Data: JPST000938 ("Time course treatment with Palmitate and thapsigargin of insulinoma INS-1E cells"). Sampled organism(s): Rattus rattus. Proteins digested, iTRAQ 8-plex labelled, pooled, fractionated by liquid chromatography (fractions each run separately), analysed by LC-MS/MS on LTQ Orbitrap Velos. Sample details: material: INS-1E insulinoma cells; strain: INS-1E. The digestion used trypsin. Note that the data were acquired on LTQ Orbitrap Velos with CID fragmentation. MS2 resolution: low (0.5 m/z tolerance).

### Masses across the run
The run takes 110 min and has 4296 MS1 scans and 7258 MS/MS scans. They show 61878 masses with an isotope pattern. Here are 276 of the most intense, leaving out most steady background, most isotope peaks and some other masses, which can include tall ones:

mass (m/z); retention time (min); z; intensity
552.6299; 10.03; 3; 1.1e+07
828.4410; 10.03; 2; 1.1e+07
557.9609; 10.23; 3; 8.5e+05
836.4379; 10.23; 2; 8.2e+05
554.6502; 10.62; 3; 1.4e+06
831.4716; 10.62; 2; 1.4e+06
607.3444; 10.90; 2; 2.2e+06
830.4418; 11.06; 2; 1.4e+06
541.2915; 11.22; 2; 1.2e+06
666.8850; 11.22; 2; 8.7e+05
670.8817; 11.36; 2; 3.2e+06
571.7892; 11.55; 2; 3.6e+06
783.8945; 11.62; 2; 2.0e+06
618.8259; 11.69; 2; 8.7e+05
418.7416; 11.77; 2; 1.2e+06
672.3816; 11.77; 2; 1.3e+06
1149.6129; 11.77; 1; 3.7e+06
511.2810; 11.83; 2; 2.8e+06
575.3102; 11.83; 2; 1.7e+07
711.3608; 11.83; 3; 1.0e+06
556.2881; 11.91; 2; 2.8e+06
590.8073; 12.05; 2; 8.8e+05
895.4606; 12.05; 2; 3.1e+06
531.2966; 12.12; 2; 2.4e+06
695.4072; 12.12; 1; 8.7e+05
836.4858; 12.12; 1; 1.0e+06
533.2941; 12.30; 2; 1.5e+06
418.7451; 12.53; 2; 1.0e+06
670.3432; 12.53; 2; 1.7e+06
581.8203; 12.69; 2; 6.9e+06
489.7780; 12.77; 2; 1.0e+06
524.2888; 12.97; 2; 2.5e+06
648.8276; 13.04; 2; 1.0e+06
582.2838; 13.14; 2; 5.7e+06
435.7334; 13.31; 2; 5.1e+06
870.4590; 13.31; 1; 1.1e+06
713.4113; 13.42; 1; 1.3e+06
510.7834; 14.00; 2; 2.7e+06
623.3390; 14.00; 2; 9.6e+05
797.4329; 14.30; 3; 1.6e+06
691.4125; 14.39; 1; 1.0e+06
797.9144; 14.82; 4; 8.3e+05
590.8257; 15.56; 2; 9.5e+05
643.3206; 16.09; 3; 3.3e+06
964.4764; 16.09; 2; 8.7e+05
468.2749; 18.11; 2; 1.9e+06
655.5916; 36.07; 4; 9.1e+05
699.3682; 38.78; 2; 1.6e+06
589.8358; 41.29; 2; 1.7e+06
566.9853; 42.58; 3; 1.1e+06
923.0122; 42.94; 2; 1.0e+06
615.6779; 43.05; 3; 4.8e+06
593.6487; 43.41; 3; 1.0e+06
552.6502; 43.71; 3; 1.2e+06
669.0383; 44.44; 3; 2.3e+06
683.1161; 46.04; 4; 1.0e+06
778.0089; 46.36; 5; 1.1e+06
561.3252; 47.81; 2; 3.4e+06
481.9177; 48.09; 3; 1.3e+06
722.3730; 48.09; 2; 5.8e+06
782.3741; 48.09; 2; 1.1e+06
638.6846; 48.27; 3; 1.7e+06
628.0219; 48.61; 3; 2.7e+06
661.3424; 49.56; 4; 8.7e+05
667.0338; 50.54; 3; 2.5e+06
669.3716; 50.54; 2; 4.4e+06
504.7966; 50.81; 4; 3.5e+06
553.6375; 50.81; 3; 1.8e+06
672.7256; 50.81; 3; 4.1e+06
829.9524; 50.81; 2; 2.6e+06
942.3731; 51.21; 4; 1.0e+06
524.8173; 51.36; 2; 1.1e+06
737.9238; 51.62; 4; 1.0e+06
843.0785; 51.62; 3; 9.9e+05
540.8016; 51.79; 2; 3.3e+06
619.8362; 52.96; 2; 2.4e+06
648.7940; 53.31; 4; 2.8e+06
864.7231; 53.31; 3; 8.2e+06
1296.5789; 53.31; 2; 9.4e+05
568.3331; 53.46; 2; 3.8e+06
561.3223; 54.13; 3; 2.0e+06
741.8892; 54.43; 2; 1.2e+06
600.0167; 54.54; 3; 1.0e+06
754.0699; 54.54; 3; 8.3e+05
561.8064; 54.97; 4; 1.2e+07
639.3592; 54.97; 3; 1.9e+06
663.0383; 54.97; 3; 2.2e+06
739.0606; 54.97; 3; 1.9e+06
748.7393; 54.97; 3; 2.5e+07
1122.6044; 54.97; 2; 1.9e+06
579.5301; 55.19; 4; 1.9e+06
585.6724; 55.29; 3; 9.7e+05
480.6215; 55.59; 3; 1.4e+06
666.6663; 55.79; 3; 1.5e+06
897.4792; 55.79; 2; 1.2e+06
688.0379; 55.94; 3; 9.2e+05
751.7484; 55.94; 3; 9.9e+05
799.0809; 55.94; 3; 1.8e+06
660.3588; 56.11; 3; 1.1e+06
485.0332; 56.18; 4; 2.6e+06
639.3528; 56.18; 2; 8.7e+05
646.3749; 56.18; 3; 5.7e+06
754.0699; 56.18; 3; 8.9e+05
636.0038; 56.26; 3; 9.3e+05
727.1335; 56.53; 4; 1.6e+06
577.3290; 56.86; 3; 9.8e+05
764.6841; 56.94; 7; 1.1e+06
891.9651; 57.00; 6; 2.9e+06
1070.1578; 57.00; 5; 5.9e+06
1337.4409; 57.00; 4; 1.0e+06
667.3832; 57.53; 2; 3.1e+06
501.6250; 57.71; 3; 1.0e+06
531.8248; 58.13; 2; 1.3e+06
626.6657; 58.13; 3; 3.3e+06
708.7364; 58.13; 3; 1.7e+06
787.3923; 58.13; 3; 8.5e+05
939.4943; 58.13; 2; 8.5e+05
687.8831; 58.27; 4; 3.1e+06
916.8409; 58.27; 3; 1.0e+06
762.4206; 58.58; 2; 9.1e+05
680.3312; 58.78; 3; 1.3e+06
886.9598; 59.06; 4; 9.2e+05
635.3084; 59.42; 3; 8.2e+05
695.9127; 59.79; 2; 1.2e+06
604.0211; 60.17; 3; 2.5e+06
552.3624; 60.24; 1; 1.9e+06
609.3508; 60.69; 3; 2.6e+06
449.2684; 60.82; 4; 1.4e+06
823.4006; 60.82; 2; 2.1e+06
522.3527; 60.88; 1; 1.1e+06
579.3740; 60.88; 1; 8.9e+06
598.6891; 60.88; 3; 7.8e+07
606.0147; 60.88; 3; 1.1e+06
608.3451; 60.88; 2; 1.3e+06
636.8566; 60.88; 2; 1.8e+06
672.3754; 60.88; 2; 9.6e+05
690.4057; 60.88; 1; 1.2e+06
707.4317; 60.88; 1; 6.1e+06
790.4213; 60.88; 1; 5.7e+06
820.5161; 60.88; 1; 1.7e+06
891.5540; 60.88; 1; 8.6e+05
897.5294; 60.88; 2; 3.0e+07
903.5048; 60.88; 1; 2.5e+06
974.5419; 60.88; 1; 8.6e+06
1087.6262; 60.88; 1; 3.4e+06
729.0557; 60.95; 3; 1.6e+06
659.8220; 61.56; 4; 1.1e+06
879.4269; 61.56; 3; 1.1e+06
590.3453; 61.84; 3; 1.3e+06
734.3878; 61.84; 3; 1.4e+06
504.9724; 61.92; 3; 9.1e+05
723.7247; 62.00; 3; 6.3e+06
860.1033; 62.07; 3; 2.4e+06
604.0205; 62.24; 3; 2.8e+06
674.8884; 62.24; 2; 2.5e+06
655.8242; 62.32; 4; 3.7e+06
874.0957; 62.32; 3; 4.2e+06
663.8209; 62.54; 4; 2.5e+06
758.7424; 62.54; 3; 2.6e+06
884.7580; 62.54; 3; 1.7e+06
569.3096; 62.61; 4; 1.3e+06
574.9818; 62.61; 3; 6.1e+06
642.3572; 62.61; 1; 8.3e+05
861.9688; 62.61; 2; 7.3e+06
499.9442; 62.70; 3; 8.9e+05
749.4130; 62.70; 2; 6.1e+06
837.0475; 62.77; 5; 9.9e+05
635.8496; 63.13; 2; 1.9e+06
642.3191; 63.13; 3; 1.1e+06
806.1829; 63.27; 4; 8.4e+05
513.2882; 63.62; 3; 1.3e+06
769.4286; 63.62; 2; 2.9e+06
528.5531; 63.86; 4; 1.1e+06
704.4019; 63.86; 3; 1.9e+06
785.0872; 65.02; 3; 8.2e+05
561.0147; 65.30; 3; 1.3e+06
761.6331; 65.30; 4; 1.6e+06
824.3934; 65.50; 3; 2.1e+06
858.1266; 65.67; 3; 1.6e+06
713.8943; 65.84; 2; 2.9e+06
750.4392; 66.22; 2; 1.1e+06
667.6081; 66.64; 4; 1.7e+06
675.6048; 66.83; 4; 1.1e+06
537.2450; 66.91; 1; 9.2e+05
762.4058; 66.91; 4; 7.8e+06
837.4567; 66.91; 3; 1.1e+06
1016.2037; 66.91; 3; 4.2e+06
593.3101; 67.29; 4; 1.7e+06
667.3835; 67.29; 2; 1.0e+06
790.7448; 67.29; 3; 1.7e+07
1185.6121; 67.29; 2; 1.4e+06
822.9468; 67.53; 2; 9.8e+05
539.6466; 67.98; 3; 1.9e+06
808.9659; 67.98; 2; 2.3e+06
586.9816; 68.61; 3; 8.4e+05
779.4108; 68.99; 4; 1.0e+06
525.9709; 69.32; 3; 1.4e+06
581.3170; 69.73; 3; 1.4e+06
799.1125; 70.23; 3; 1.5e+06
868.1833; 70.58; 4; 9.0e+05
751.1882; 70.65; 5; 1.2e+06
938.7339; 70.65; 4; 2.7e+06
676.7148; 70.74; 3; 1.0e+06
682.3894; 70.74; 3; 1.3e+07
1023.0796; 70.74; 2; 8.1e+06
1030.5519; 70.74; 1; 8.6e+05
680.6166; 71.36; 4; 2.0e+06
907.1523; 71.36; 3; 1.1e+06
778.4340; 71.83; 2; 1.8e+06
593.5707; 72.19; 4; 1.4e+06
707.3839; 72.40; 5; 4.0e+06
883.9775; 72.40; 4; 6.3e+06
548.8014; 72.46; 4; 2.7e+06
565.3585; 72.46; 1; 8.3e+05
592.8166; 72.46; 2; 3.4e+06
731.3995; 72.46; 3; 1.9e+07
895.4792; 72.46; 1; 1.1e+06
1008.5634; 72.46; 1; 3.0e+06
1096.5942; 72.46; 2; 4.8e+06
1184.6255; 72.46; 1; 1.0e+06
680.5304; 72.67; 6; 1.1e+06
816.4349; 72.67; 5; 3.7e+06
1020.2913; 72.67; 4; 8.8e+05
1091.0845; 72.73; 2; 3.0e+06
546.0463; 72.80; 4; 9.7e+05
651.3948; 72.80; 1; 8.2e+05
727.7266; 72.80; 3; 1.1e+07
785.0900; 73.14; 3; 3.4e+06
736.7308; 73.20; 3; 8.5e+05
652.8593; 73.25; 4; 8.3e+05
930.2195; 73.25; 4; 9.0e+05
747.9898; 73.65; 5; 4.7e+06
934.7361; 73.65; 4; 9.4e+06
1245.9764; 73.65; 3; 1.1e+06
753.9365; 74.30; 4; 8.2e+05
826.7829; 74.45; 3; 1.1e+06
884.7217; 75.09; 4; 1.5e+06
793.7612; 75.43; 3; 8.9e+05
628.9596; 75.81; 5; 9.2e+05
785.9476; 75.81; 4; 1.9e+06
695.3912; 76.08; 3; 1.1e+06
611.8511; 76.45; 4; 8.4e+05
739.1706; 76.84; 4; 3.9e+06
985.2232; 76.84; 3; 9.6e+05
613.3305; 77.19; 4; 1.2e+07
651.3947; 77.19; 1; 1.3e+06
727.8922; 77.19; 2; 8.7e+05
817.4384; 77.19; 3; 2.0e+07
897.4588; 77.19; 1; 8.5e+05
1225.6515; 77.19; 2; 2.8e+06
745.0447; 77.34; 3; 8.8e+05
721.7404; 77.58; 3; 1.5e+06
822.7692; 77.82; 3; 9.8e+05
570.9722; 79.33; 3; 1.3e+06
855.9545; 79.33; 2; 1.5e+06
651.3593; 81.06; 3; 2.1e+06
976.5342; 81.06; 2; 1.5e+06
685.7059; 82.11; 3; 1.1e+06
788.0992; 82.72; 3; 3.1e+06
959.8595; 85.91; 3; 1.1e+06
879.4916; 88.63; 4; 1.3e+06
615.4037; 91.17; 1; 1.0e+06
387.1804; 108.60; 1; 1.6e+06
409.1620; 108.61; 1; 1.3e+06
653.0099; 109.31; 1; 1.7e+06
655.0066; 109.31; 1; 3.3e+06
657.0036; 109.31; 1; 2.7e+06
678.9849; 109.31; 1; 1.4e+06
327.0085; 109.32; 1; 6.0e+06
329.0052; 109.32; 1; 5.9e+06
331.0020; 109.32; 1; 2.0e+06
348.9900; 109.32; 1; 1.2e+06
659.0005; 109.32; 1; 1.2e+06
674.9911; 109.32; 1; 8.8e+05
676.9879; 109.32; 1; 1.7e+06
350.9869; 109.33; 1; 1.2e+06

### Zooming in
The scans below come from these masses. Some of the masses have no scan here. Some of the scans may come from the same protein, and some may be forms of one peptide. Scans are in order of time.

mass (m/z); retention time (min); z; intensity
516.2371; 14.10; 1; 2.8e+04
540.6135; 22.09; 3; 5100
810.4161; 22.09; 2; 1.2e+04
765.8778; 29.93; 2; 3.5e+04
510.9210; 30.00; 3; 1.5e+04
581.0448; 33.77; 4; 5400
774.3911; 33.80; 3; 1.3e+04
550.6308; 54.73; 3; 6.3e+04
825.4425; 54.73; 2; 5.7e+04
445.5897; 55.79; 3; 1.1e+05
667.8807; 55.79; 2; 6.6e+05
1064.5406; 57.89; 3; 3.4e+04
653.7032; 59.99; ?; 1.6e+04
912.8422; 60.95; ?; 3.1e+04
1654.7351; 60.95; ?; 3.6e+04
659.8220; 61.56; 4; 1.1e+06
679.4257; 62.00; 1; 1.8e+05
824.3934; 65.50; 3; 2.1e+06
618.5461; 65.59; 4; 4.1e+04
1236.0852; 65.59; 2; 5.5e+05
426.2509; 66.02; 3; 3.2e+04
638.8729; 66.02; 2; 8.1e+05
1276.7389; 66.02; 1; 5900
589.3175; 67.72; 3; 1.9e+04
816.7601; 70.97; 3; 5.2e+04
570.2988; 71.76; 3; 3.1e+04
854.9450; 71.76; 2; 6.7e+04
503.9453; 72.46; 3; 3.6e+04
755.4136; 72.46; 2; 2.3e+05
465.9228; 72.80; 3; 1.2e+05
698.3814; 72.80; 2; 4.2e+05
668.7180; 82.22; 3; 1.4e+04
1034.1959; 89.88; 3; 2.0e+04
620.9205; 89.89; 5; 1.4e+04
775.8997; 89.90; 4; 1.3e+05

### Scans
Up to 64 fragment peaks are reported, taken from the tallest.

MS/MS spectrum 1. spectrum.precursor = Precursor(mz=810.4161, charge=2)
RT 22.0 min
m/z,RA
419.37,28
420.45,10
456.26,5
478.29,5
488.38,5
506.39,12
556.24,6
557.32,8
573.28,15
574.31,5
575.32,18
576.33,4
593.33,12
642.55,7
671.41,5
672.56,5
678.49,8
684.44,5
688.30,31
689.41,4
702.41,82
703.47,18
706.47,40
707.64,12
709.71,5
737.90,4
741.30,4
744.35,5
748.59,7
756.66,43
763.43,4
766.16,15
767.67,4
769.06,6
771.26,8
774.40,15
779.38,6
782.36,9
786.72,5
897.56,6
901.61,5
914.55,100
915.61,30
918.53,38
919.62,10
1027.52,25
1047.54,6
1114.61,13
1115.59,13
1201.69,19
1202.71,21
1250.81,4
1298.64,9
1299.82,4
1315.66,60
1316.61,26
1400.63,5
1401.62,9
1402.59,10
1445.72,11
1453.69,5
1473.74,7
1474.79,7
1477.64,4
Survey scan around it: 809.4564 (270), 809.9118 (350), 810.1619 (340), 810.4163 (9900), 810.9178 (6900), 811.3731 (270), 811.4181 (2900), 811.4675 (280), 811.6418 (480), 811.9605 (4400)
Peak assignments:
419.37	b1+
420.45	b1+ iso1
478.29	a2+
488.38	b2-H2O+
506.39	b2+
556.24	y5-NH3+
573.28	y5+
574.31	y5+ iso1
575.32	b3-H2O+
593.33	b3+
678.49	a4+
684.44	y6-H2O+
702.41	y6+
703.47	y6+ iso1
706.47	b4+
707.64	b4+ iso1
897.56	y8-NH3+
901.61	b6-NH3+
914.55	y8+
915.61	y8+ iso1
918.53	b6+
919.62	b6+ iso1
1027.52	y9+
1047.54	b7+
1114.61	y10+
1201.69	y11+
1445.72	b11+
Possible identities:
1) [iTRAQ8plex]-NSSLPDENNVAR | 0.99

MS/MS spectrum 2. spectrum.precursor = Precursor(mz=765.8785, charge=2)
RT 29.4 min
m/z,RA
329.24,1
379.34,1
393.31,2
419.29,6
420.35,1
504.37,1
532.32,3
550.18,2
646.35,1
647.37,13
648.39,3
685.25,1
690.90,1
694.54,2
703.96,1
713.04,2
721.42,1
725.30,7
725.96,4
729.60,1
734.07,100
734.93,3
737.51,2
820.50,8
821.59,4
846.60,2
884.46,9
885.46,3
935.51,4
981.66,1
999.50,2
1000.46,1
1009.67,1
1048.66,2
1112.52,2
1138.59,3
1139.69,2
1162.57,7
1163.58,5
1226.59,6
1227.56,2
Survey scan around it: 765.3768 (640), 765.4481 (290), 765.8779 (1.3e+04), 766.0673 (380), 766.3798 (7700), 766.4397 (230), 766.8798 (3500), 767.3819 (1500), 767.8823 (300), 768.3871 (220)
Peak assignments:
419.29	b1+
420.35	b1+ iso1
532.32	b2+
647.37	b3+
648.39	b3+ iso1
846.60	b5+
884.46	y7+
885.46	y7+ iso1
999.50	y8+
1000.46	y8+ iso1
1112.52	y9+
1138.59	b7+
1139.69	b7+ iso1
Possible identities:
1) [iTRAQ8plex]-NLDAQYEM[Oxidation]AR | 0.99

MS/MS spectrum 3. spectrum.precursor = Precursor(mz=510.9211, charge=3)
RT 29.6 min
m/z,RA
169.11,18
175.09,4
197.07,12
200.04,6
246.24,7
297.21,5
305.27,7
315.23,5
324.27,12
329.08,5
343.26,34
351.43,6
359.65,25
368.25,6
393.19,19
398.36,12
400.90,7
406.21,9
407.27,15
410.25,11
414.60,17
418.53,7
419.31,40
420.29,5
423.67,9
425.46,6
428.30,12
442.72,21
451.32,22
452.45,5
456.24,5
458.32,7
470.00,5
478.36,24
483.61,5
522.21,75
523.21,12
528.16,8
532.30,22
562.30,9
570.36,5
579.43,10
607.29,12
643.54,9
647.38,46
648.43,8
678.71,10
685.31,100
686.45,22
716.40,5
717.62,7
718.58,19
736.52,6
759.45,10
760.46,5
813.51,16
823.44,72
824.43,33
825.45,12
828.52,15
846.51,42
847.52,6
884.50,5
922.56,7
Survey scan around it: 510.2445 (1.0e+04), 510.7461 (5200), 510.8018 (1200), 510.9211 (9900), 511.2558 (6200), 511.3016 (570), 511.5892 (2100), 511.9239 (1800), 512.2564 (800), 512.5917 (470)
The same neutral mass as scan 2, at another charge and at about the same time. The peaks in common include scan 2's b1+, b2+, b3+, b5+ and y7+.
Peak assignments:
175.09	y1+
197.07	y3++
246.24	y2+
343.26	y5++
393.19	y3+
398.36	y6-H2O++
407.27	y6++
419.31	b1+
420.29	b1+ iso1
423.67	b5++
442.72	y7++
522.21	y4+
523.21	y4+ iso1
532.30	b2+
643.54	b8++
647.38	b3+
648.43	b3+ iso1
678.71	b9++
685.31	y5+
686.45	y5+ iso1
813.51	y6+
846.51	b5+
847.52	b5+ iso1
884.50	y7+
Possible identities:
1) [iTRAQ8plex]-NLDAQYEM[Oxidation]AR | 0.99

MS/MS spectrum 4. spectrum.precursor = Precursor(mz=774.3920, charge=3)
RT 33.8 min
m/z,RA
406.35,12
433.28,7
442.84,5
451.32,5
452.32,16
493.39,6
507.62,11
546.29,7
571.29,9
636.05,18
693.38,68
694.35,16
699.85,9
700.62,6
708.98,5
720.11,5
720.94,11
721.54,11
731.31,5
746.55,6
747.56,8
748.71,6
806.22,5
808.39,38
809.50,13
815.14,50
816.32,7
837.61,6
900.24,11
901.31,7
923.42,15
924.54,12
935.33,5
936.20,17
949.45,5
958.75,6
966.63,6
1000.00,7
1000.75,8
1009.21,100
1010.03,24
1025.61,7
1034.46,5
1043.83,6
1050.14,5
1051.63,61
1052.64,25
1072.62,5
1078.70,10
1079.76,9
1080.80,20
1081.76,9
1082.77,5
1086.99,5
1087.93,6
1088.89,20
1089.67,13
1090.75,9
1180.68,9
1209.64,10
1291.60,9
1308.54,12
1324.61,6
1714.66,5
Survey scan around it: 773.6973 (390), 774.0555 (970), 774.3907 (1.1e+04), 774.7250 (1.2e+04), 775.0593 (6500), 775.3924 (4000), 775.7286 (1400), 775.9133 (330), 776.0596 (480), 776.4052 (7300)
Peak assignments:
406.35	y3+
442.84	b2++
452.32	b1+
507.62	b3++
571.29	b4++
636.05	b5++
693.38	y6+
694.35	y6+ iso1
699.85	b6++
808.39	y7+
809.50	y7+ iso1
815.14	b8++
900.24	b10-H2O++
923.42	y8+
958.75	b11++
1034.46	y9-NH3+
1051.63	y9+
1052.64	y9+ iso1
1291.60	y11-NH3+
1308.54	y11+
Possible identities:
1) [iTRAQ8plex]-FK[iTRAQ8plex]EQEQDDSTVAC[Carbamidomethyl]R | 0.99

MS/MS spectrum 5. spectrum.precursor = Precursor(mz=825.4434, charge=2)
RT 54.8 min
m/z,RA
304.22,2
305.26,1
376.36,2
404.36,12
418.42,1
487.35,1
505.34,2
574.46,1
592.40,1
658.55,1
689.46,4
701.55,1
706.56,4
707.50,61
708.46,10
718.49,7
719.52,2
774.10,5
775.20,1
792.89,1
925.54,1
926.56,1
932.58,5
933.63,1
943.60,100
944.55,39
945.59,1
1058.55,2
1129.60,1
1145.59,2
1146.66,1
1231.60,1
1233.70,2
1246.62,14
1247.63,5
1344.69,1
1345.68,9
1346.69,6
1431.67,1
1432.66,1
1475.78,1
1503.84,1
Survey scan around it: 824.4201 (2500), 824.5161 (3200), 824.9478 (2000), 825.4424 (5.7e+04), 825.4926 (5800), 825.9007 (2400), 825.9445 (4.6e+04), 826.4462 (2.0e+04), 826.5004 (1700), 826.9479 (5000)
Peak assignments:
304.22	y2+
376.36	a1+
404.36	b1+
487.35	b2-H2O+
505.34	b2+
592.40	b3+
689.46	b4-H2O+
707.50	b4+
708.46	b4+ iso1
718.49	y6+
719.52	y6+ iso1
925.54	y8-H2O+
932.58	b6+
933.63	b6+ iso1
943.60	y8+
944.55	y8+ iso1
1145.59	y10+
1146.66	y10+ iso1
1233.70	b9+
1246.62	y11+
1247.63	y11+ iso1
1475.78	b11+
Possible identities:
1) [iTRAQ8plex]-VTSDPQPGFLER | 0.99

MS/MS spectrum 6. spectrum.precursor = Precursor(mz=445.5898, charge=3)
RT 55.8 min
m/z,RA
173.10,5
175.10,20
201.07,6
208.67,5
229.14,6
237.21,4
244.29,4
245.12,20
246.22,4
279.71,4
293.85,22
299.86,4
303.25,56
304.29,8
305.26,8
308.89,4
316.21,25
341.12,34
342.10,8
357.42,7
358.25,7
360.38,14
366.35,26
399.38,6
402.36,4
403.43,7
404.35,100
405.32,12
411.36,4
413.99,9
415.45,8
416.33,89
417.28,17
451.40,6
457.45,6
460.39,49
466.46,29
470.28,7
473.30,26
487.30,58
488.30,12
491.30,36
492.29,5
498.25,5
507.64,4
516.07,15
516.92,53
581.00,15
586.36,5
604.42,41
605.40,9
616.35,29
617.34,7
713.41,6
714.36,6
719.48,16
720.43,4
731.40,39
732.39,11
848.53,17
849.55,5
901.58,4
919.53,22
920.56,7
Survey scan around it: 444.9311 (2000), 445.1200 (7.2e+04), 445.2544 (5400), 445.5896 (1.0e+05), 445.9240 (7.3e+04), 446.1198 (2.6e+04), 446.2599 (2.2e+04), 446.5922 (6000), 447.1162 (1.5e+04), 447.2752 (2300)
Peak assignments:
175.10	y1+
208.67	y3++
244.29	y4++
303.25	y2+
308.89	y5++
360.38	b4++
366.35	y6++
404.35	b1+
405.32	b1+ iso1
413.99	y7-H2O++
416.33	y3+
417.28	y3+ iso1
460.39	b6++
466.46	y8++
470.28	y4-NH3+
473.30	b2-H2O+
487.30	y4+
488.30	y4+ iso1
491.30	b2+
492.29	b2+ iso1
516.92	b7++
581.00	b8++
586.36	b3-H2O+
604.42	b3+
605.40	b3+ iso1
616.35	y5+
617.34	y5+ iso1
713.41	y6-H2O+
719.48	b4+
720.43	b4+ iso1
731.40	y6+
732.39	y6+ iso1
848.53	b5+
849.55	b5+ iso1
919.53	b6+
920.56	b6+ iso1
Possible identities:
1) [iTRAQ8plex]-VSLDEALQR | 0.99

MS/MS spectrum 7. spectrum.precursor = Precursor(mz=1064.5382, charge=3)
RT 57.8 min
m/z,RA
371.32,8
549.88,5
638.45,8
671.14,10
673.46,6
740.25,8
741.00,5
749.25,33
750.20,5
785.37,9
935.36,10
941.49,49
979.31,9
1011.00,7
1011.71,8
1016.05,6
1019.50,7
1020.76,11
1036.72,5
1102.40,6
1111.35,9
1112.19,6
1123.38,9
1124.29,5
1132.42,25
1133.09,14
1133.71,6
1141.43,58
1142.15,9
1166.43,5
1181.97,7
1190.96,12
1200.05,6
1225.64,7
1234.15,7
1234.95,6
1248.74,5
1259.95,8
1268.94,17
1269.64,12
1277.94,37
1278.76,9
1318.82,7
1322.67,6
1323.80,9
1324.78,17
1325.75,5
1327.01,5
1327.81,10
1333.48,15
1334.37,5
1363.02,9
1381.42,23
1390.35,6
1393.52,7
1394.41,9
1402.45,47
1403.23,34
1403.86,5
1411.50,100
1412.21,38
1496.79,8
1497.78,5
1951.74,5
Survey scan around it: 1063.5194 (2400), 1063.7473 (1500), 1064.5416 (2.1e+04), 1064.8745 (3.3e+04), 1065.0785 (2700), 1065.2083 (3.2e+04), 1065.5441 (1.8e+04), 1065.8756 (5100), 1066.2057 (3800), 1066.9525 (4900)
Peak assignments:
371.32	b3+
549.88	y10++
638.45	b6+
671.14	y12++
673.46	y6+
749.25	y13++
785.37	y7-NH3+
935.36	y28-H2O+++
941.49	y28+++
979.31	y29+++
1019.50	y20-H2O++
1132.42	y22-H2O++ or y22-NH3++
1141.43	y22++
1190.96	y23++
1234.15	y24++
1268.94	y25-H2O++ or y25-NH3++
1277.94	y25++
1322.67	y12-H2O+
1323.80	y12-NH3+
1363.02	y27++
1402.45	y28-H2O++
1411.50	y28++
1496.79	y13+
1497.78	y13+ iso1
Possible identities:
1) [Acetyl]-SQLPAVSSVPQTGAASGDRELPQAEVGGERR | 0.90

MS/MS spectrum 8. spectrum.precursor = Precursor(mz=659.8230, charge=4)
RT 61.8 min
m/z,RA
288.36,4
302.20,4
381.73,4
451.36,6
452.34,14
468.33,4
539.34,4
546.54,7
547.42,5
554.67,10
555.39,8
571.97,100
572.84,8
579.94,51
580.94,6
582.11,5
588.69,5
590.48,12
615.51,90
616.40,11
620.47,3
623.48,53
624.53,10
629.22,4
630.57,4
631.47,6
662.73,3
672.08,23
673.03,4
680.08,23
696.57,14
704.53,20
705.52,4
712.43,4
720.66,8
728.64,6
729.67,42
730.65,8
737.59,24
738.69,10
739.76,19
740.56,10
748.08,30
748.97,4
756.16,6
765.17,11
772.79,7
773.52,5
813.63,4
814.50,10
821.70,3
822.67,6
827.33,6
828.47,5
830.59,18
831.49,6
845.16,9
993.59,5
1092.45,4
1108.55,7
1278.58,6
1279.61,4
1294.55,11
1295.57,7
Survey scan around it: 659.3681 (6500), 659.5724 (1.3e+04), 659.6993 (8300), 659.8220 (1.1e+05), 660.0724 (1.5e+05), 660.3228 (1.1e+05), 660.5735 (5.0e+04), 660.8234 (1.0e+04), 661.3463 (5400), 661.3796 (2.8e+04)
Peak assignments: none made
Possible identities: no peptide assigned

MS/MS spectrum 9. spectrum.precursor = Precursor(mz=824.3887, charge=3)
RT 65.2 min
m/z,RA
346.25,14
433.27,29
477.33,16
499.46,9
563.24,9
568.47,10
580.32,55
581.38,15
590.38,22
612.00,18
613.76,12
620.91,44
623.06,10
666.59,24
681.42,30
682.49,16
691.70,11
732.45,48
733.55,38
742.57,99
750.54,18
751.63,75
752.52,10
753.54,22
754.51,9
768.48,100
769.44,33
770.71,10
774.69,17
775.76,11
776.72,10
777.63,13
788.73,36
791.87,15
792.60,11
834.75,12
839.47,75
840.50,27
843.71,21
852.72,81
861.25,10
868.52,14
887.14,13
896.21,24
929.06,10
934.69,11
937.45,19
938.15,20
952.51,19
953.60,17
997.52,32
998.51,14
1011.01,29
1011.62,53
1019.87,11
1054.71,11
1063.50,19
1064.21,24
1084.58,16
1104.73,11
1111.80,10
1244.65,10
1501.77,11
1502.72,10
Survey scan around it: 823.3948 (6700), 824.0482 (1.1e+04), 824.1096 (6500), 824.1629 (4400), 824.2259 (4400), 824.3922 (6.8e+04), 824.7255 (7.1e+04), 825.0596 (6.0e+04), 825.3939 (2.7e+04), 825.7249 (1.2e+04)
Peak assignments:
346.25	y3+
433.27	y4+
477.33	b2+
580.32	y5+
581.38	y5+ iso1
590.38	b3+
681.42	y6+
682.49	y6+ iso1
751.63	b11-H2O++
753.54	b4+
754.51	b4+ iso1
768.48	y7+
769.44	y7+ iso1
839.47	y8+
840.50	y8+ iso1
843.71	b13-H2O++
852.72	b13++
868.52	b5+
887.14	b14-H2O++
896.21	b14++
937.45	b15-H2O++
952.51	y9+
997.52	b6+
998.51	b6+ iso1
1011.01	b16-H2O++
1054.71	b17-H2O++
1063.50	b17++
1084.58	b7+
1111.80	b18-H2O++
1244.65	b8+
1501.77	b11-H2O+
1502.72	b11-H2O+ iso1
Possible identities:
1) [iTRAQ8plex]-TALYDESC[Carbamidomethyl]SSTLASTFSNGR | 0.99

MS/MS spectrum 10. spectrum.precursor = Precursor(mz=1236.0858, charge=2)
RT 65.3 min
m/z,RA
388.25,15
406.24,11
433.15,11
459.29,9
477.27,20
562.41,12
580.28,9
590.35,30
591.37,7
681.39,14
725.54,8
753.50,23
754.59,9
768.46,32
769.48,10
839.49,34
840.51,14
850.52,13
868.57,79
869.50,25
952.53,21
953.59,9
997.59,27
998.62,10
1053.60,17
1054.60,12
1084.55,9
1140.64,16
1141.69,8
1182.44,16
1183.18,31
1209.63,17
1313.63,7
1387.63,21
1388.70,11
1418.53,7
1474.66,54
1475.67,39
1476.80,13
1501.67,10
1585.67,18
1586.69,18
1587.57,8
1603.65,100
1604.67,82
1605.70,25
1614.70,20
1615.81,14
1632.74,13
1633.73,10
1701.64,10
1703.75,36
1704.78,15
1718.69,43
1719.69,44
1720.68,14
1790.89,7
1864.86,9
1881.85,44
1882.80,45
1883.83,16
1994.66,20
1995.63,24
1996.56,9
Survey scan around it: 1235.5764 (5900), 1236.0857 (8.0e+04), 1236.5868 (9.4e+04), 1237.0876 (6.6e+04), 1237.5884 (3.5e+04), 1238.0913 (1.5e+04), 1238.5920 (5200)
Same neutral mass as scan 9, at another charge and at about the same time. Recurring here: that scan's b6+, b7+, y4+, y5+, y6+, y7+, y8+ and y9+.
Peak assignments:
406.24	b1+
433.15	y4+
459.29	b2-H2O+
477.27	b2+
562.41	a3+
580.28	y5+
590.35	b3+
591.37	b3+ iso1
681.39	y6+
725.54	a4+
753.50	b4+
754.59	b4+ iso1
768.46	y7+
769.48	y7+ iso1
839.49	y8+
850.52	b5-H2O+
868.57	b5+
869.50	b5+ iso1
952.53	y9+
953.59	y9+ iso1
997.59	b6+
998.62	b6+ iso1
1053.60	y10+
1054.60	y10+ iso1
1084.55	b7+
1140.64	y11+
1141.69	y11+ iso1
1209.63	y12-H2O+
1313.63	b9-H2O+
1387.63	y13+
1388.70	y13+ iso1
1418.53	b10+
1474.66	y14+
1475.67	y14+ iso1
1501.67	b11-H2O+
1585.67	y15-H2O+
1586.69	y15-H2O+ iso1
1603.65	y15+
1604.67	y15+ iso1
1614.70	b12-H2O+
1615.81	b12-H2O+ iso1
1632.74	b12+
1633.73	b12+ iso1
1701.64	y16-NH3+
1703.75	b13+
1704.78	b13+ iso1
1718.69	y16+
1719.69	y16+ iso1
1790.89	b14+
1864.86	y17-NH3+
1881.85	y17+
1882.80	y17+ iso1
1994.66	y18+
1995.63	y18+ iso1
Possible identities:
1) [iTRAQ8plex]-TALYDESC[Carbamidomethyl]SSTLASTFSNGR | 0.99

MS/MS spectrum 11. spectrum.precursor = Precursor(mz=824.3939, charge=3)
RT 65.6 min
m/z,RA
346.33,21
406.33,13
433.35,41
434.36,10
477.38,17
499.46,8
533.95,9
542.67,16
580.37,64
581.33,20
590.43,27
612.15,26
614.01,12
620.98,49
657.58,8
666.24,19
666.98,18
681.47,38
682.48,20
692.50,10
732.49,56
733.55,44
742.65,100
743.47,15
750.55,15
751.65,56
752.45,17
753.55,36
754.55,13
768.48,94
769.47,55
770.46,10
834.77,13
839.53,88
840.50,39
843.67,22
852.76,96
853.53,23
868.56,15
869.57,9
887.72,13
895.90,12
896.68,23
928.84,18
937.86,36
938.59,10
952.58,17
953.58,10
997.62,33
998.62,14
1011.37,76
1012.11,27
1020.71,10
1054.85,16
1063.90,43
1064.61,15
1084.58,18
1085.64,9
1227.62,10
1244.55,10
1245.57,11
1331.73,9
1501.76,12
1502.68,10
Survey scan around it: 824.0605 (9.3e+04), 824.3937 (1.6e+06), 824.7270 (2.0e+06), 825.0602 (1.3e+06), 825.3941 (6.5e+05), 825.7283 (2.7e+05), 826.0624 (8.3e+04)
The same neutral mass as scan 10, in a different charge state and at about the same time. Shared peaks include scan 10's b6+, b7+, y4+, y5+, y6+, y7+, y8+ and y9+.
Peak assignments:
346.33	y3+
406.33	b1+
433.35	y4+
434.36	y4+ iso1
477.38	b2+
580.37	y5+
581.33	y5+ iso1
590.43	b3+
681.47	y6+
682.48	y6+ iso1
750.55	y7-H2O+
751.65	b11-H2O++
753.55	b4+
754.55	b4+ iso1
768.48	y7+
769.47	y7+ iso1
839.53	y8+
840.50	y8+ iso1
843.67	b13-H2O++
852.76	b13++
868.56	b5+
869.57	b5+ iso1
895.90	b14++
952.58	y9+
953.58	y9+ iso1
997.62	b6+
998.62	b6+ iso1
1011.37	b16-H2O++
1054.85	b17-H2O++
1063.90	b17++
1084.58	b7+
1085.64	b7+ iso1
1227.62	y12+
1244.55	b8+
1331.73	b9+
1501.76	b11-H2O+
1502.68	b11-H2O+ iso1
Possible identities:
1) [iTRAQ8plex]-TALYDESC[Carbamidomethyl]SSTLASTFSNGR | 0.99

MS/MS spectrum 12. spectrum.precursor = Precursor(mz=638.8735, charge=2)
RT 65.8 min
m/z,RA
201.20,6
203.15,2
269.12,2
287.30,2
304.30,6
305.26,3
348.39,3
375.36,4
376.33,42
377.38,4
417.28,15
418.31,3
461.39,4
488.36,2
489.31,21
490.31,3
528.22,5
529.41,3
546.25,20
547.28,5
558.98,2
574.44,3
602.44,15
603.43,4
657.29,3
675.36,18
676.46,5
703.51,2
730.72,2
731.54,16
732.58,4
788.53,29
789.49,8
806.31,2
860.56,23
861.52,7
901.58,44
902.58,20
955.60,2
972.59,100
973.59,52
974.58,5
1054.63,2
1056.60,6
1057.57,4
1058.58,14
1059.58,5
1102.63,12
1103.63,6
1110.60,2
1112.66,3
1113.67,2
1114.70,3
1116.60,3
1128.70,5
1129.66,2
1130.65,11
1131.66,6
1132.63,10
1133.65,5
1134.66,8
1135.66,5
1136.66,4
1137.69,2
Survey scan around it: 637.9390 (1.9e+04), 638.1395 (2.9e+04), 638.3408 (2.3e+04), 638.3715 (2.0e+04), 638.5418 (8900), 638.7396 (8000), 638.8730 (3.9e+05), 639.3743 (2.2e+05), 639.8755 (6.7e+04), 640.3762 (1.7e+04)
Peak assignments:
304.30	y2+
348.39	a1+
376.33	b1+
377.38	b1+ iso1
417.28	y3+
418.31	y3+ iso1
461.39	a2+
489.31	b2+
490.31	b2+ iso1
528.22	y4-H2O+
546.25	y4+
547.28	y4+ iso1
574.44	a3+
602.44	b3+
603.43	b3+ iso1
657.29	y5-H2O+
675.36	y5+
676.46	y5+ iso1
731.54	b4+
732.58	b4+ iso1
788.53	y6+
789.49	y6+ iso1
860.56	b5+
861.52	b5+ iso1
901.58	y7+
902.58	y7+ iso1
955.60	b6-H2O+
1102.63	b7+
1103.63	b7+ iso1
Possible identities:
1) [iTRAQ8plex]-ALLEEIER | 0.99

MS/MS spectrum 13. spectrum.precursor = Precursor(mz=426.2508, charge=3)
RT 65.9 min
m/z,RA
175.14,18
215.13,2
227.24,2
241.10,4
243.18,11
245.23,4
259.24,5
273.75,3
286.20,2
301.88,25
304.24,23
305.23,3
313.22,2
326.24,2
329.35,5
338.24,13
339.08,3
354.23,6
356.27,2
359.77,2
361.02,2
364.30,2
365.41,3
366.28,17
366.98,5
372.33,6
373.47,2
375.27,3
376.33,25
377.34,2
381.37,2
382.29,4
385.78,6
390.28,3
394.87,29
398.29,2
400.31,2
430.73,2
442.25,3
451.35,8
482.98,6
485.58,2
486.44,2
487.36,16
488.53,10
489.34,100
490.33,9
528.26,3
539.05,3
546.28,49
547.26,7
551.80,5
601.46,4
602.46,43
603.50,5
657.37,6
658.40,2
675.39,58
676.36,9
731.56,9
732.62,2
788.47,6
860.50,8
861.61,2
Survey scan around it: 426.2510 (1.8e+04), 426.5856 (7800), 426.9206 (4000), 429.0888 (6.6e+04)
The same neutral mass as scan 12, at another charge and at about the same time. Recurring here: that scan's b2+, b3+, b4+, b5+, y2+, y4+, y5+ and y6+.
Peak assignments:
175.14	y1+
273.75	y4++
301.88	b3++
304.24	y2+
338.24	y5++
366.28	b4++
376.33	b1+
377.34	b1+ iso1
394.87	y6++
400.31	y3-NH3+
451.35	y7++
487.36	b6++
489.34	b2+
490.33	b2+ iso1
546.28	y4+
547.26	y4+ iso1
602.46	b3+
603.50	b3+ iso1
657.37	y5-H2O+
658.40	y5-H2O+ iso1
675.39	y5+
676.36	y5+ iso1
731.56	b4+
732.62	b4+ iso1
788.47	y6+
860.50	b5+
861.61	b5+ iso1
Possible identities:
1) [iTRAQ8plex]-ALLEEIER | 0.99

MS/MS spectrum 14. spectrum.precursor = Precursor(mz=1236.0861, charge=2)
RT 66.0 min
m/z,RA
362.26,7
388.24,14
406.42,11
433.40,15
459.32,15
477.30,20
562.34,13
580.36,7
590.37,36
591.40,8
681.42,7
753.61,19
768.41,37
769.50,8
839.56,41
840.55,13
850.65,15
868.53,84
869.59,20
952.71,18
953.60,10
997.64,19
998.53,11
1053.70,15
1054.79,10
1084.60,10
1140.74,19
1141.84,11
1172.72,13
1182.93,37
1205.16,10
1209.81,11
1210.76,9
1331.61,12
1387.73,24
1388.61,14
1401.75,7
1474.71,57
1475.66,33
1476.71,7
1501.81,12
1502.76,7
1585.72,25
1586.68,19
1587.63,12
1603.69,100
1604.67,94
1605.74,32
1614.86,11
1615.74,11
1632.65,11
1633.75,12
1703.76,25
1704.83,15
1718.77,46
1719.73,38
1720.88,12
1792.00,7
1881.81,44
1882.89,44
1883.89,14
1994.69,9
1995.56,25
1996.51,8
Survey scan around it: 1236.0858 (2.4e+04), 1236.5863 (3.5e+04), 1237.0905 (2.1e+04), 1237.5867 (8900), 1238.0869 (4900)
Same precursor as scan 10. Shared peaks include that scan's y10+, y11+, y13+, y14+, y15+, y16+, y17+ and y18+.
Peak assignments:
406.42	b1+
433.40	y4+
459.32	b2-H2O+
477.30	b2+
562.34	a3+ or y5-H2O+
580.36	y5+
590.37	b3+
591.40	b3+ iso1
681.42	y6+
753.61	b4+
768.41	y7+
769.50	y7+ iso1
839.56	y8+
850.65	b5-H2O+
868.53	b5+
869.59	b5+ iso1
952.71	y9+
953.60	y9+ iso1
997.64	b6+
998.53	b6+ iso1
1053.70	y10+
1054.79	y10+ iso1
1084.60	b7+
1140.74	y11+
1141.84	y11+ iso1
1331.61	b9+
1387.73	y13+
1388.61	y13+ iso1
1401.75	b10-NH3+
1474.71	y14+
1475.66	y14+ iso1
1501.81	b11-H2O+
1502.76	b11-H2O+ iso1
1585.72	y15-H2O+
1586.68	y15-H2O+ iso1
1603.69	y15+
1604.67	y15+ iso1
1614.86	b12-H2O+
1615.74	b12-H2O+ iso1
1632.65	b12+
1633.75	b12+ iso1
1703.76	b13+
1704.83	b13+ iso1
1718.77	y16+
1719.73	y16+ iso1
1881.81	y17+
1882.89	y17+ iso1
1994.69	y18+
Possible identities:
1) [iTRAQ8plex]-TALYDESC[Carbamidomethyl]SSTLASTFSNGR | 0.99

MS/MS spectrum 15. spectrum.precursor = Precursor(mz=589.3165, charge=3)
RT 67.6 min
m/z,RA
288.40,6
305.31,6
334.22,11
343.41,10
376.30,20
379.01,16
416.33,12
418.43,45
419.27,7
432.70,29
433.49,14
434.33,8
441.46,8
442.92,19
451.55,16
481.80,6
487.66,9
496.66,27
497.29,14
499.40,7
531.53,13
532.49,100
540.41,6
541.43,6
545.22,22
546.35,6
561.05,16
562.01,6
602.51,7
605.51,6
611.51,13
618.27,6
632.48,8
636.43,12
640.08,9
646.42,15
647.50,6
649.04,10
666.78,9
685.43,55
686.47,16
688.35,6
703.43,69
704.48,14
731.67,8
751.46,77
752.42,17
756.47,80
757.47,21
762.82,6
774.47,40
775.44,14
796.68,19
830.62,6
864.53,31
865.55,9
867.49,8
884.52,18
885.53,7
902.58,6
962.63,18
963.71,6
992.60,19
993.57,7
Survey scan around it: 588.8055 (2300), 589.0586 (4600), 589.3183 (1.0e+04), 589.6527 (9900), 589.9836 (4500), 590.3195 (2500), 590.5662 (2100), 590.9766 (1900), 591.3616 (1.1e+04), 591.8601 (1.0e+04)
Peak assignments:
288.40	y2+
343.41	y6-H2O++
416.33	y3+
418.43	b1+
419.27	b1+ iso1
442.92	y8-H2O++
499.40	y9-H2O++
532.49	b6++
545.22	y4+
546.35	y4+ iso1
561.05	b7++
602.51	b8-H2O++
611.51	b8++
636.43	b2+
646.42	y5+
647.50	y5+ iso1
703.43	y6+
704.48	y6+ iso1
751.46	b3+
752.42	b3+ iso1
774.47	y7+
775.44	y7+ iso1
796.68	b11++
864.53	b4+
865.55	b4+ iso1
884.52	y8-H2O+
902.58	y8+
992.60	b5+
993.57	b5+ iso1
Possible identities:
1) [iTRAQ8plex]-IW[Dioxidation]DLQAGTEQLR | 0.90

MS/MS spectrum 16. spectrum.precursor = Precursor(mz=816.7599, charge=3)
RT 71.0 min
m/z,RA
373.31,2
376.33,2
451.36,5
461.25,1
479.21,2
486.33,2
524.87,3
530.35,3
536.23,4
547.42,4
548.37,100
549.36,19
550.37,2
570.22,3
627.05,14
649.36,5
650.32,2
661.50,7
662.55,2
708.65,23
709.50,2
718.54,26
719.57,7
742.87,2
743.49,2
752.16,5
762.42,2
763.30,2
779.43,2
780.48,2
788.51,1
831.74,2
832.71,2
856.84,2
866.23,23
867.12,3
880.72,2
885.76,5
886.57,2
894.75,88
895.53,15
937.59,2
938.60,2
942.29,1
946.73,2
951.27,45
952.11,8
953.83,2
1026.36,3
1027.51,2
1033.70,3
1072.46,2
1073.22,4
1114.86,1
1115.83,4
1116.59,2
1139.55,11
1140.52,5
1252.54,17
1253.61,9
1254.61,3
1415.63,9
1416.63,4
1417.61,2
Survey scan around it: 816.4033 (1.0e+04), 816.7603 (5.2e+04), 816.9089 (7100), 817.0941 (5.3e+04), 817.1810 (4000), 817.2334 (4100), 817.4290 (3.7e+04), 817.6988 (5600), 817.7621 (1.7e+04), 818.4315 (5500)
Peak assignments:
376.33	b1+
451.36	y1+
530.35	y2-H2O+
536.23	b2+
548.37	y2+
549.36	y2+ iso1
627.05	b8++
661.50	y3+
662.55	y3+ iso1
708.65	b9++
718.54	y4+
719.57	y4+ iso1
866.23	b12++ or b5+
894.75	b13++
946.73	y6+
951.27	b14++
1026.36	b6+
1027.51	b6+ iso1
1033.70	y7+
1139.55	b7+
1140.52	b7+ iso1
1252.54	b8+
1253.61	b8+ iso1
1415.63	b9+
1416.63	b9+ iso1
Possible identities:
1) [iTRAQ8plex]-AC[Carbamidomethyl]ENSC[Carbamidomethyl]ILYSDLGLPK[iTRAQ8plex] | 0.99

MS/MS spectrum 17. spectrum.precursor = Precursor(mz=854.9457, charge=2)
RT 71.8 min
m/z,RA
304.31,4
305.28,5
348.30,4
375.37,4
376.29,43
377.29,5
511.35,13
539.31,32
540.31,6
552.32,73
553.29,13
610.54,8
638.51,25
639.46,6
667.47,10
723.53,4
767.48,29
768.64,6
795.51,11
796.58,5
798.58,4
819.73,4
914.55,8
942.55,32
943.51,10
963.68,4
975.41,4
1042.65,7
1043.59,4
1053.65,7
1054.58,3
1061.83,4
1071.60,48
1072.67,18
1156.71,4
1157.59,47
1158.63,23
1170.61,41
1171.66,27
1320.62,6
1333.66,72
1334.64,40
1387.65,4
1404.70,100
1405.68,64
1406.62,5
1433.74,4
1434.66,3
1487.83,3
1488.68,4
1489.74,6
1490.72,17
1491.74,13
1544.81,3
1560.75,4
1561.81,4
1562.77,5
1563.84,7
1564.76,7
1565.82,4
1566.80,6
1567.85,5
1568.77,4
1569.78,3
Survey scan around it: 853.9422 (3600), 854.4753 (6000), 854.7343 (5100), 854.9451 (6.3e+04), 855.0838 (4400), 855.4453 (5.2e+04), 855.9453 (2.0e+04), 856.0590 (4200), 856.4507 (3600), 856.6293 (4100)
Peak assignments:
348.30	a1+
376.29	b1+
377.29	b1+ iso1
511.35	a2+
539.31	b2+
540.31	b2+ iso1
552.32	y4+
553.29	y4+ iso1
610.54	a3+
638.51	b3+
639.46	b3+ iso1
667.47	y5+
767.48	b4+
768.64	b4+ iso1
795.51	y6+
796.58	y6+ iso1
914.55	b5+
942.55	y7+
943.51	y7+ iso1
1042.65	b6+
1043.59	b6+ iso1
1053.65	y8-H2O+
1071.60	y8+
1072.67	y8+ iso1
1157.59	b7+
1158.63	b7+ iso1
1170.61	y9+
1171.66	y9+ iso1
1320.62	b8+
1333.66	y10+
1334.64	y10+ iso1
1433.74	b9+
1434.66	b9+ iso1
Possible identities:
1) [iTRAQ8plex]-AYVEFQDYITR | 0.99

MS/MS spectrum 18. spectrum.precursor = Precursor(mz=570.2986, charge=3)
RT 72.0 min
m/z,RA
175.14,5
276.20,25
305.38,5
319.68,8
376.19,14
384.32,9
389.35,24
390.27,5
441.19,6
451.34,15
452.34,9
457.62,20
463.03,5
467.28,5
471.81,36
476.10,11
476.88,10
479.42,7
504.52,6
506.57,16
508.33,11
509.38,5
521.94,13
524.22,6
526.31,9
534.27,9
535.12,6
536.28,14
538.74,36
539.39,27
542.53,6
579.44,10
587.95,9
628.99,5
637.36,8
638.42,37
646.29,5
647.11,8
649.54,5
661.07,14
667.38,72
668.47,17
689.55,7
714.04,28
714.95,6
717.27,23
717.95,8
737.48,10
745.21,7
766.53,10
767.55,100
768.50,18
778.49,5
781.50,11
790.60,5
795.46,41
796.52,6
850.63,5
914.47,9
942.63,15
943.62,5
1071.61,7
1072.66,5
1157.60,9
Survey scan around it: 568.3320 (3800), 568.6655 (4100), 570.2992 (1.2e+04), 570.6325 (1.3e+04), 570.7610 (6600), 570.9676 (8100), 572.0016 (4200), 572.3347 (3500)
Same neutral mass as scan 17, at another charge and at about the same time. Recurring here: that scan's b2+, b3+, b4+, b5+, b7+, y6+, y7+ and y8+.
Peak assignments:
175.14	y1+
276.20	y2+
376.19	b1+
384.32	b4++
389.35	y3+
390.27	y3+ iso1
471.81	y7++
521.94	b6++
534.27	y4-H2O+
536.28	y8++
539.39	b2+
579.44	b7++
638.42	b3+
661.07	b8++
667.38	y5+ or y10++
767.55	b4+
768.50	b4+ iso1
778.49	y6-NH3+
795.46	y6+
796.52	y6+ iso1
914.47	b5+
942.63	y7+
943.62	y7+ iso1
1071.61	y8+
1072.66	y8+ iso1
1157.60	b7+
Possible identities:
1) [iTRAQ8plex]-AYVEFQDYITR | 0.99

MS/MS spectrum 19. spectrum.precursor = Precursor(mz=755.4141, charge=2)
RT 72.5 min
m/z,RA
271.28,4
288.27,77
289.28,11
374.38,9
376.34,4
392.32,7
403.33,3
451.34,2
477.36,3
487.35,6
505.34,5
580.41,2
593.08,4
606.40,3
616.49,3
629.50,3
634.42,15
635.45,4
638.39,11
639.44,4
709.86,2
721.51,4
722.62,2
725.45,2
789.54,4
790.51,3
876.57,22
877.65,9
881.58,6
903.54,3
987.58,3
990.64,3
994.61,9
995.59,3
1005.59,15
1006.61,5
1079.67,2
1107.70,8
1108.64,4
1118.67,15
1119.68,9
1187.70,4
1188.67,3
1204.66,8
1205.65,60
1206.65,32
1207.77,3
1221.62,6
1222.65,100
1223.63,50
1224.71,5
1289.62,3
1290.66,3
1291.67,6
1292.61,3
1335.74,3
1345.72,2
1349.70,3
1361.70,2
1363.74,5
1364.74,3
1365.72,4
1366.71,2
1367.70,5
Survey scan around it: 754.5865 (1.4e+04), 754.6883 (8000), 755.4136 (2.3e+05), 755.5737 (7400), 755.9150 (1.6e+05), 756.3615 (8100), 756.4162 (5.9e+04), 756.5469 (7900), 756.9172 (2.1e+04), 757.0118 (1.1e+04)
Peak assignments:
271.28	y2-NH3+
288.27	y2+
392.32	b1+
403.33	y3+
477.36	a2+
487.35	b2-H2O+
505.34	b2+
606.40	a3+
616.49	b3-H2O+
629.50	y5+
634.42	b3+
635.45	b3+ iso1
721.51	b4+
722.62	b4+ iso1
789.54	y6+
876.57	y7+
877.65	y7+ iso1
881.58	b5+
987.58	y8-H2O+
994.61	b6+
995.59	b6+ iso1
1005.59	y8+
1006.61	y8+ iso1
1079.67	a7+
1107.70	b7+
1108.64	b7+ iso1
1118.67	y9+
1119.68	y9+ iso1
1204.66	b8-H2O+
1222.65	b8+
1223.63	b8+ iso1
1335.74	b9+
Possible identities:
1) [iTRAQ8plex]-SLESC[Carbamidomethyl]LLDLR | 0.99

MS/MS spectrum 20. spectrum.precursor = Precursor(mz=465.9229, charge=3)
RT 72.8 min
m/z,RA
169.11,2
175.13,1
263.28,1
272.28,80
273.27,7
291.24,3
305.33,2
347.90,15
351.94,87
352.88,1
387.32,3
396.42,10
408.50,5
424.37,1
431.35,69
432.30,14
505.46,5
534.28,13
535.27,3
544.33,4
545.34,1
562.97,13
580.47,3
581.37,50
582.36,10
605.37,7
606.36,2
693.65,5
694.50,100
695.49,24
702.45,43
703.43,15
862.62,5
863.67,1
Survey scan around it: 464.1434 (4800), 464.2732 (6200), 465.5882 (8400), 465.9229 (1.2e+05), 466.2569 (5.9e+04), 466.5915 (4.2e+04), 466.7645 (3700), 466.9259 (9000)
Peak assignments:
272.28	y2+
291.24	b2++
347.90	b3++
351.94	y6++
387.32	y3+
396.42	b4++
408.50	y7++
505.46	b6++
534.28	y4+
535.27	y4+ iso1
562.97	b7++
581.37	b2+
582.36	b2+ iso1
605.37	y5+
606.36	y5+ iso1
694.50	b3+
695.49	b3+ iso1
702.45	y6+
703.43	y6+ iso1
862.62	b5+
863.67	b5+ iso1
Possible identities:
1) [iTRAQ8plex]-FELPAFDPR | 0.99

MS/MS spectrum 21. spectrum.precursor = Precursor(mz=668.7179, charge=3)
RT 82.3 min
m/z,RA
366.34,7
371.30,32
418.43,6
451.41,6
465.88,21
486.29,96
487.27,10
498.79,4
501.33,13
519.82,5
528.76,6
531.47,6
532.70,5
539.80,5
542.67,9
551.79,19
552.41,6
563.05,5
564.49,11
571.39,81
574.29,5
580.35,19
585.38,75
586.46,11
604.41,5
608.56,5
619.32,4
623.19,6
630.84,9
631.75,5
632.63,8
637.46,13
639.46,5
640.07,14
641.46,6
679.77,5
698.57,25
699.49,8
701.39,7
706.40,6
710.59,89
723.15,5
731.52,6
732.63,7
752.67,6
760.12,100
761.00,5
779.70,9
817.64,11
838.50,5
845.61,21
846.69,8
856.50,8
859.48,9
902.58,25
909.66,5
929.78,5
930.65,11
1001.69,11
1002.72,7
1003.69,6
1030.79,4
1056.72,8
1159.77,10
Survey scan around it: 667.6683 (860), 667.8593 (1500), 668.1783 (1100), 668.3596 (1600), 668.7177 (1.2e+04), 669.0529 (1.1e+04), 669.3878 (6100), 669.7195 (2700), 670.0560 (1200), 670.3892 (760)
Peak assignments:
371.30	y3+
418.43	b1+
465.88	b6++
486.29	y4+
487.27	y4+ iso1
501.33	b7++
531.47	b2+
551.79	b8++
564.49	y11-H2O++
571.39	b9-H2O++
580.35	b9++
585.38	y5+
586.46	y5+ iso1
637.46	y12++
698.57	y6+
699.49	y6+ iso1
710.59	b11++
731.52	b4+
760.12	b12++
817.64	b13++
845.61	y7+
846.69	y7+ iso1
859.48	b5+
902.58	y8+
930.65	b6+
1001.69	b7+
1002.72	b7+ iso1
1159.77	b9+
Possible identities:
1) [iTRAQ8plex]-LLEAQAATGFLVDPVR | 0.99

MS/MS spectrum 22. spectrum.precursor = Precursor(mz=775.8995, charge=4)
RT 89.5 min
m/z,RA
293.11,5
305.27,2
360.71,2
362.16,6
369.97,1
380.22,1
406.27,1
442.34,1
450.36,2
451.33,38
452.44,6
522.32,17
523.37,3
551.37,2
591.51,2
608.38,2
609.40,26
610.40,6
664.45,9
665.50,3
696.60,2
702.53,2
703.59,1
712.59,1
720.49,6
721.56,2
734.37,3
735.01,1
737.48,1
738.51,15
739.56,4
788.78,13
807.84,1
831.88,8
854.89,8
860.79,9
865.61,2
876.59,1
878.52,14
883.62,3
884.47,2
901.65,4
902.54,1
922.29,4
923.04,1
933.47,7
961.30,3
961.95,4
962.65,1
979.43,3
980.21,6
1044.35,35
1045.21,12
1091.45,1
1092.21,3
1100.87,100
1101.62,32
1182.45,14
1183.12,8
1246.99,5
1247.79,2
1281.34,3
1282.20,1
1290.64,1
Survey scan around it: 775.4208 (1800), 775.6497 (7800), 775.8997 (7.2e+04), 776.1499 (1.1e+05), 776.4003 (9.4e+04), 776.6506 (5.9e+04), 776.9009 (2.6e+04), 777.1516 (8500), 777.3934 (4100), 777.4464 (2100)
Peak assignments:
451.33	y1+
522.32	y2+
551.37	b2+
591.51	y3-H2O+
609.40	y3+
610.40	y3+ iso1
664.45	b3+
665.50	b3+ iso1
720.49	y4-H2O+
721.56	y4-H2O+ iso1
738.51	y4+
739.56	y4+ iso1
901.65	y5+
902.54	y5+ iso1
979.43	b14++
1044.35	b15++
1100.87	b16++
1182.45	b17++
1281.34	b19-H2O++
Possible identities:
1) [iTRAQ8plex]-FVIPDFM[Oxidation]SFTSHIDELYESAK[iTRAQ8plex] | 0.99

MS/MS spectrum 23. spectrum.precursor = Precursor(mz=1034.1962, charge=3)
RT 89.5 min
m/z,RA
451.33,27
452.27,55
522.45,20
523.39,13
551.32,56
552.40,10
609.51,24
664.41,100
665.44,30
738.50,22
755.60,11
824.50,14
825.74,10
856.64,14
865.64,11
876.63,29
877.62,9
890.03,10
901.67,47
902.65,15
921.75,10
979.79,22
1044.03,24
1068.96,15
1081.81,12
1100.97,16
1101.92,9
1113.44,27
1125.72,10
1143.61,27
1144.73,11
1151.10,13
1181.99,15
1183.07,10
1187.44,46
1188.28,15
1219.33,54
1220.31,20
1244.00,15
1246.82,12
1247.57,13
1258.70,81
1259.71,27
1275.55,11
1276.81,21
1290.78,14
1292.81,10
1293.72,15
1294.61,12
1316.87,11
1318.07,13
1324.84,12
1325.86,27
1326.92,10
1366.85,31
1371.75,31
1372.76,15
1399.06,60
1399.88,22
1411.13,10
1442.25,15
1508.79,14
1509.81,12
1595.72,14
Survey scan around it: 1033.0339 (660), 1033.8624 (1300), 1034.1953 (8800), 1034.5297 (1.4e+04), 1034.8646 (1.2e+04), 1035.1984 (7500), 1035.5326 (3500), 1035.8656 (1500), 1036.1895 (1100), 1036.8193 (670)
The same neutral mass as scan 22, at another charge and at about the same time. Shared peaks include that scan's b15++, b16++, b17++, y1+, y2+, y3+, y4+ and y5+.
Peak assignments:
451.33	y1+
452.27	b1+
522.45	y2+
551.32	b2+
552.40	b2+ iso1
609.51	y3+
664.41	b3+
665.44	b3+ iso1
738.50	y4+
856.64	b12-H2O++
865.64	b12++
876.63	b5+
877.62	b5+ iso1
901.67	y5+
902.65	y5+ iso1
979.79	b14++
1044.03	b15++
1100.97	b16++
1113.44	y16++
1125.72	y7-H2O+
1143.61	y7+
1144.73	y7+ iso1
1181.99	b17++
1219.33	y18++
1246.82	b18++
1258.70	y8+
1259.71	y8+ iso1
1275.55	y19++
1325.86	b20++
1371.75	y9+
1372.76	y9+ iso1
1508.79	y10+
1509.81	y10+ iso1
1595.72	y11+
Possible identities:
1) [iTRAQ8plex]-FVIPDFM[Oxidation]SFTSHIDELYESAK[iTRAQ8plex] | 0.99

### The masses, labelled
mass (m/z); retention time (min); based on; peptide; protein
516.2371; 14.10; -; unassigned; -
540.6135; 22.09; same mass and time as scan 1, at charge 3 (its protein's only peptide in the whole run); [iTRAQ8plex]-NSSLPDENNVAR; Evi5l (rests on one peptide)
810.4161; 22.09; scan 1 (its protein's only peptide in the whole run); [iTRAQ8plex]-NSSLPDENNVAR; Evi5l (rests on one peptide)
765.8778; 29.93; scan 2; [iTRAQ8plex]-NLDAQYEM[Oxidation]AR; Rsrc2
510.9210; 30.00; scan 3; [iTRAQ8plex]-NLDAQYEM[Oxidation]AR; Rsrc2
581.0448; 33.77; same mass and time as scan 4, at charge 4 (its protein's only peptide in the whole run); [iTRAQ8plex]-FK[iTRAQ8plex]EQEQDDSTVAC[Carbamidomethyl]R; Kdm3b (rests on one peptide)
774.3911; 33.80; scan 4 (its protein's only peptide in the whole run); [iTRAQ8plex]-FK[iTRAQ8plex]EQEQDDSTVAC[Carbamidomethyl]R; Kdm3b (rests on one peptide)
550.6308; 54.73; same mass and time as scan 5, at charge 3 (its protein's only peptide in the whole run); [iTRAQ8plex]-VTSDPQPGFLER; Tmem43 (rests on one peptide)
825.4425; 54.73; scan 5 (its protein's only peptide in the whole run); [iTRAQ8plex]-VTSDPQPGFLER; Tmem43 (rests on one peptide)
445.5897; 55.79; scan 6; [iTRAQ8plex]-VSLDEALQR; Plec
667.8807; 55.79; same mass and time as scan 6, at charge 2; [iTRAQ8plex]-VSLDEALQR; Plec
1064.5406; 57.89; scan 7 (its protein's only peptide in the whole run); [Acetyl]-SQLPAVSSVPQTGAASGDRELPQAEVGGERR; Eid2 (rests on one peptide)
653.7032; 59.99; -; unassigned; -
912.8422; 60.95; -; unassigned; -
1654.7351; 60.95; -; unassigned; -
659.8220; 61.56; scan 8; unassigned; -
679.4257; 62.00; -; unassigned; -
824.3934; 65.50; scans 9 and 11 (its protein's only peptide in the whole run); [iTRAQ8plex]-TALYDESC[Carbamidomethyl]SSTLASTFSNGR; Pcsk2 (rests on one peptide)
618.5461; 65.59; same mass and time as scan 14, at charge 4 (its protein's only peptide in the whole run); [iTRAQ8plex]-TALYDESC[Carbamidomethyl]SSTLASTFSNGR; Pcsk2 (rests on one peptide)
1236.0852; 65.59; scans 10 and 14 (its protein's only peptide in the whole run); [iTRAQ8plex]-TALYDESC[Carbamidomethyl]SSTLASTFSNGR; Pcsk2 (rests on one peptide)
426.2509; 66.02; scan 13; [iTRAQ8plex]-ALLEEIER; Plec
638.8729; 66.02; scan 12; [iTRAQ8plex]-ALLEEIER; Plec
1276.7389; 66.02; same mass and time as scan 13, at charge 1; [iTRAQ8plex]-ALLEEIER; Plec
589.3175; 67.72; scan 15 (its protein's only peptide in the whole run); [iTRAQ8plex]-IW[Dioxidation]DLQAGTEQLR; Coro7 (rests on one peptide)
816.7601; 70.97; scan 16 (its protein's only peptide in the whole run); [iTRAQ8plex]-AC[Carbamidomethyl]ENSC[Carbamidomethyl]ILYSDLGLPK[iTRAQ8plex]; Btg3 (rests on one peptide)
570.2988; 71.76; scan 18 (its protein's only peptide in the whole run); [iTRAQ8plex]-AYVEFQDYITR; Nr2c1 (rests on one peptide)
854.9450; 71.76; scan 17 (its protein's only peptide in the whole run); [iTRAQ8plex]-AYVEFQDYITR; Nr2c1 (rests on one peptide)
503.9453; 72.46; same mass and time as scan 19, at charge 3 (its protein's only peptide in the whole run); [iTRAQ8plex]-SLESC[Carbamidomethyl]LLDLR; Fam83h (rests on one peptide)
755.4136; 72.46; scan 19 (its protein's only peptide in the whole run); [iTRAQ8plex]-SLESC[Carbamidomethyl]LLDLR; Fam83h (rests on one peptide)
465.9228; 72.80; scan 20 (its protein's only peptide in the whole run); [iTRAQ8plex]-FELPAFDPR; Pnkp (rests on one peptide)
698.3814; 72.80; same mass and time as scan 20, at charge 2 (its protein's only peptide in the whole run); [iTRAQ8plex]-FELPAFDPR; Pnkp (rests on one peptide)
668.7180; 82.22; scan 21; [iTRAQ8plex]-LLEAQAATGFLVDPVR; Plec
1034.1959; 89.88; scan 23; [iTRAQ8plex]-FVIPDFM[Oxidation]SFTSHIDELYESAK[iTRAQ8plex]; Gls
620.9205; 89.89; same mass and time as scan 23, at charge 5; [iTRAQ8plex]-FVIPDFM[Oxidation]SFTSHIDELYESAK[iTRAQ8plex]; Gls
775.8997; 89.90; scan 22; [iTRAQ8plex]-FVIPDFM[Oxidation]SFTSHIDELYESAK[iTRAQ8plex]; Gls

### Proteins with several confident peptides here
- Scans 6, 12, 13 and 21: 3 peptides of Plectin (Plec, P30427, Rattus norvegicus). These scans cover residues 1393-1400, 3528-3543 and 4546-4554 of its 4687 residues.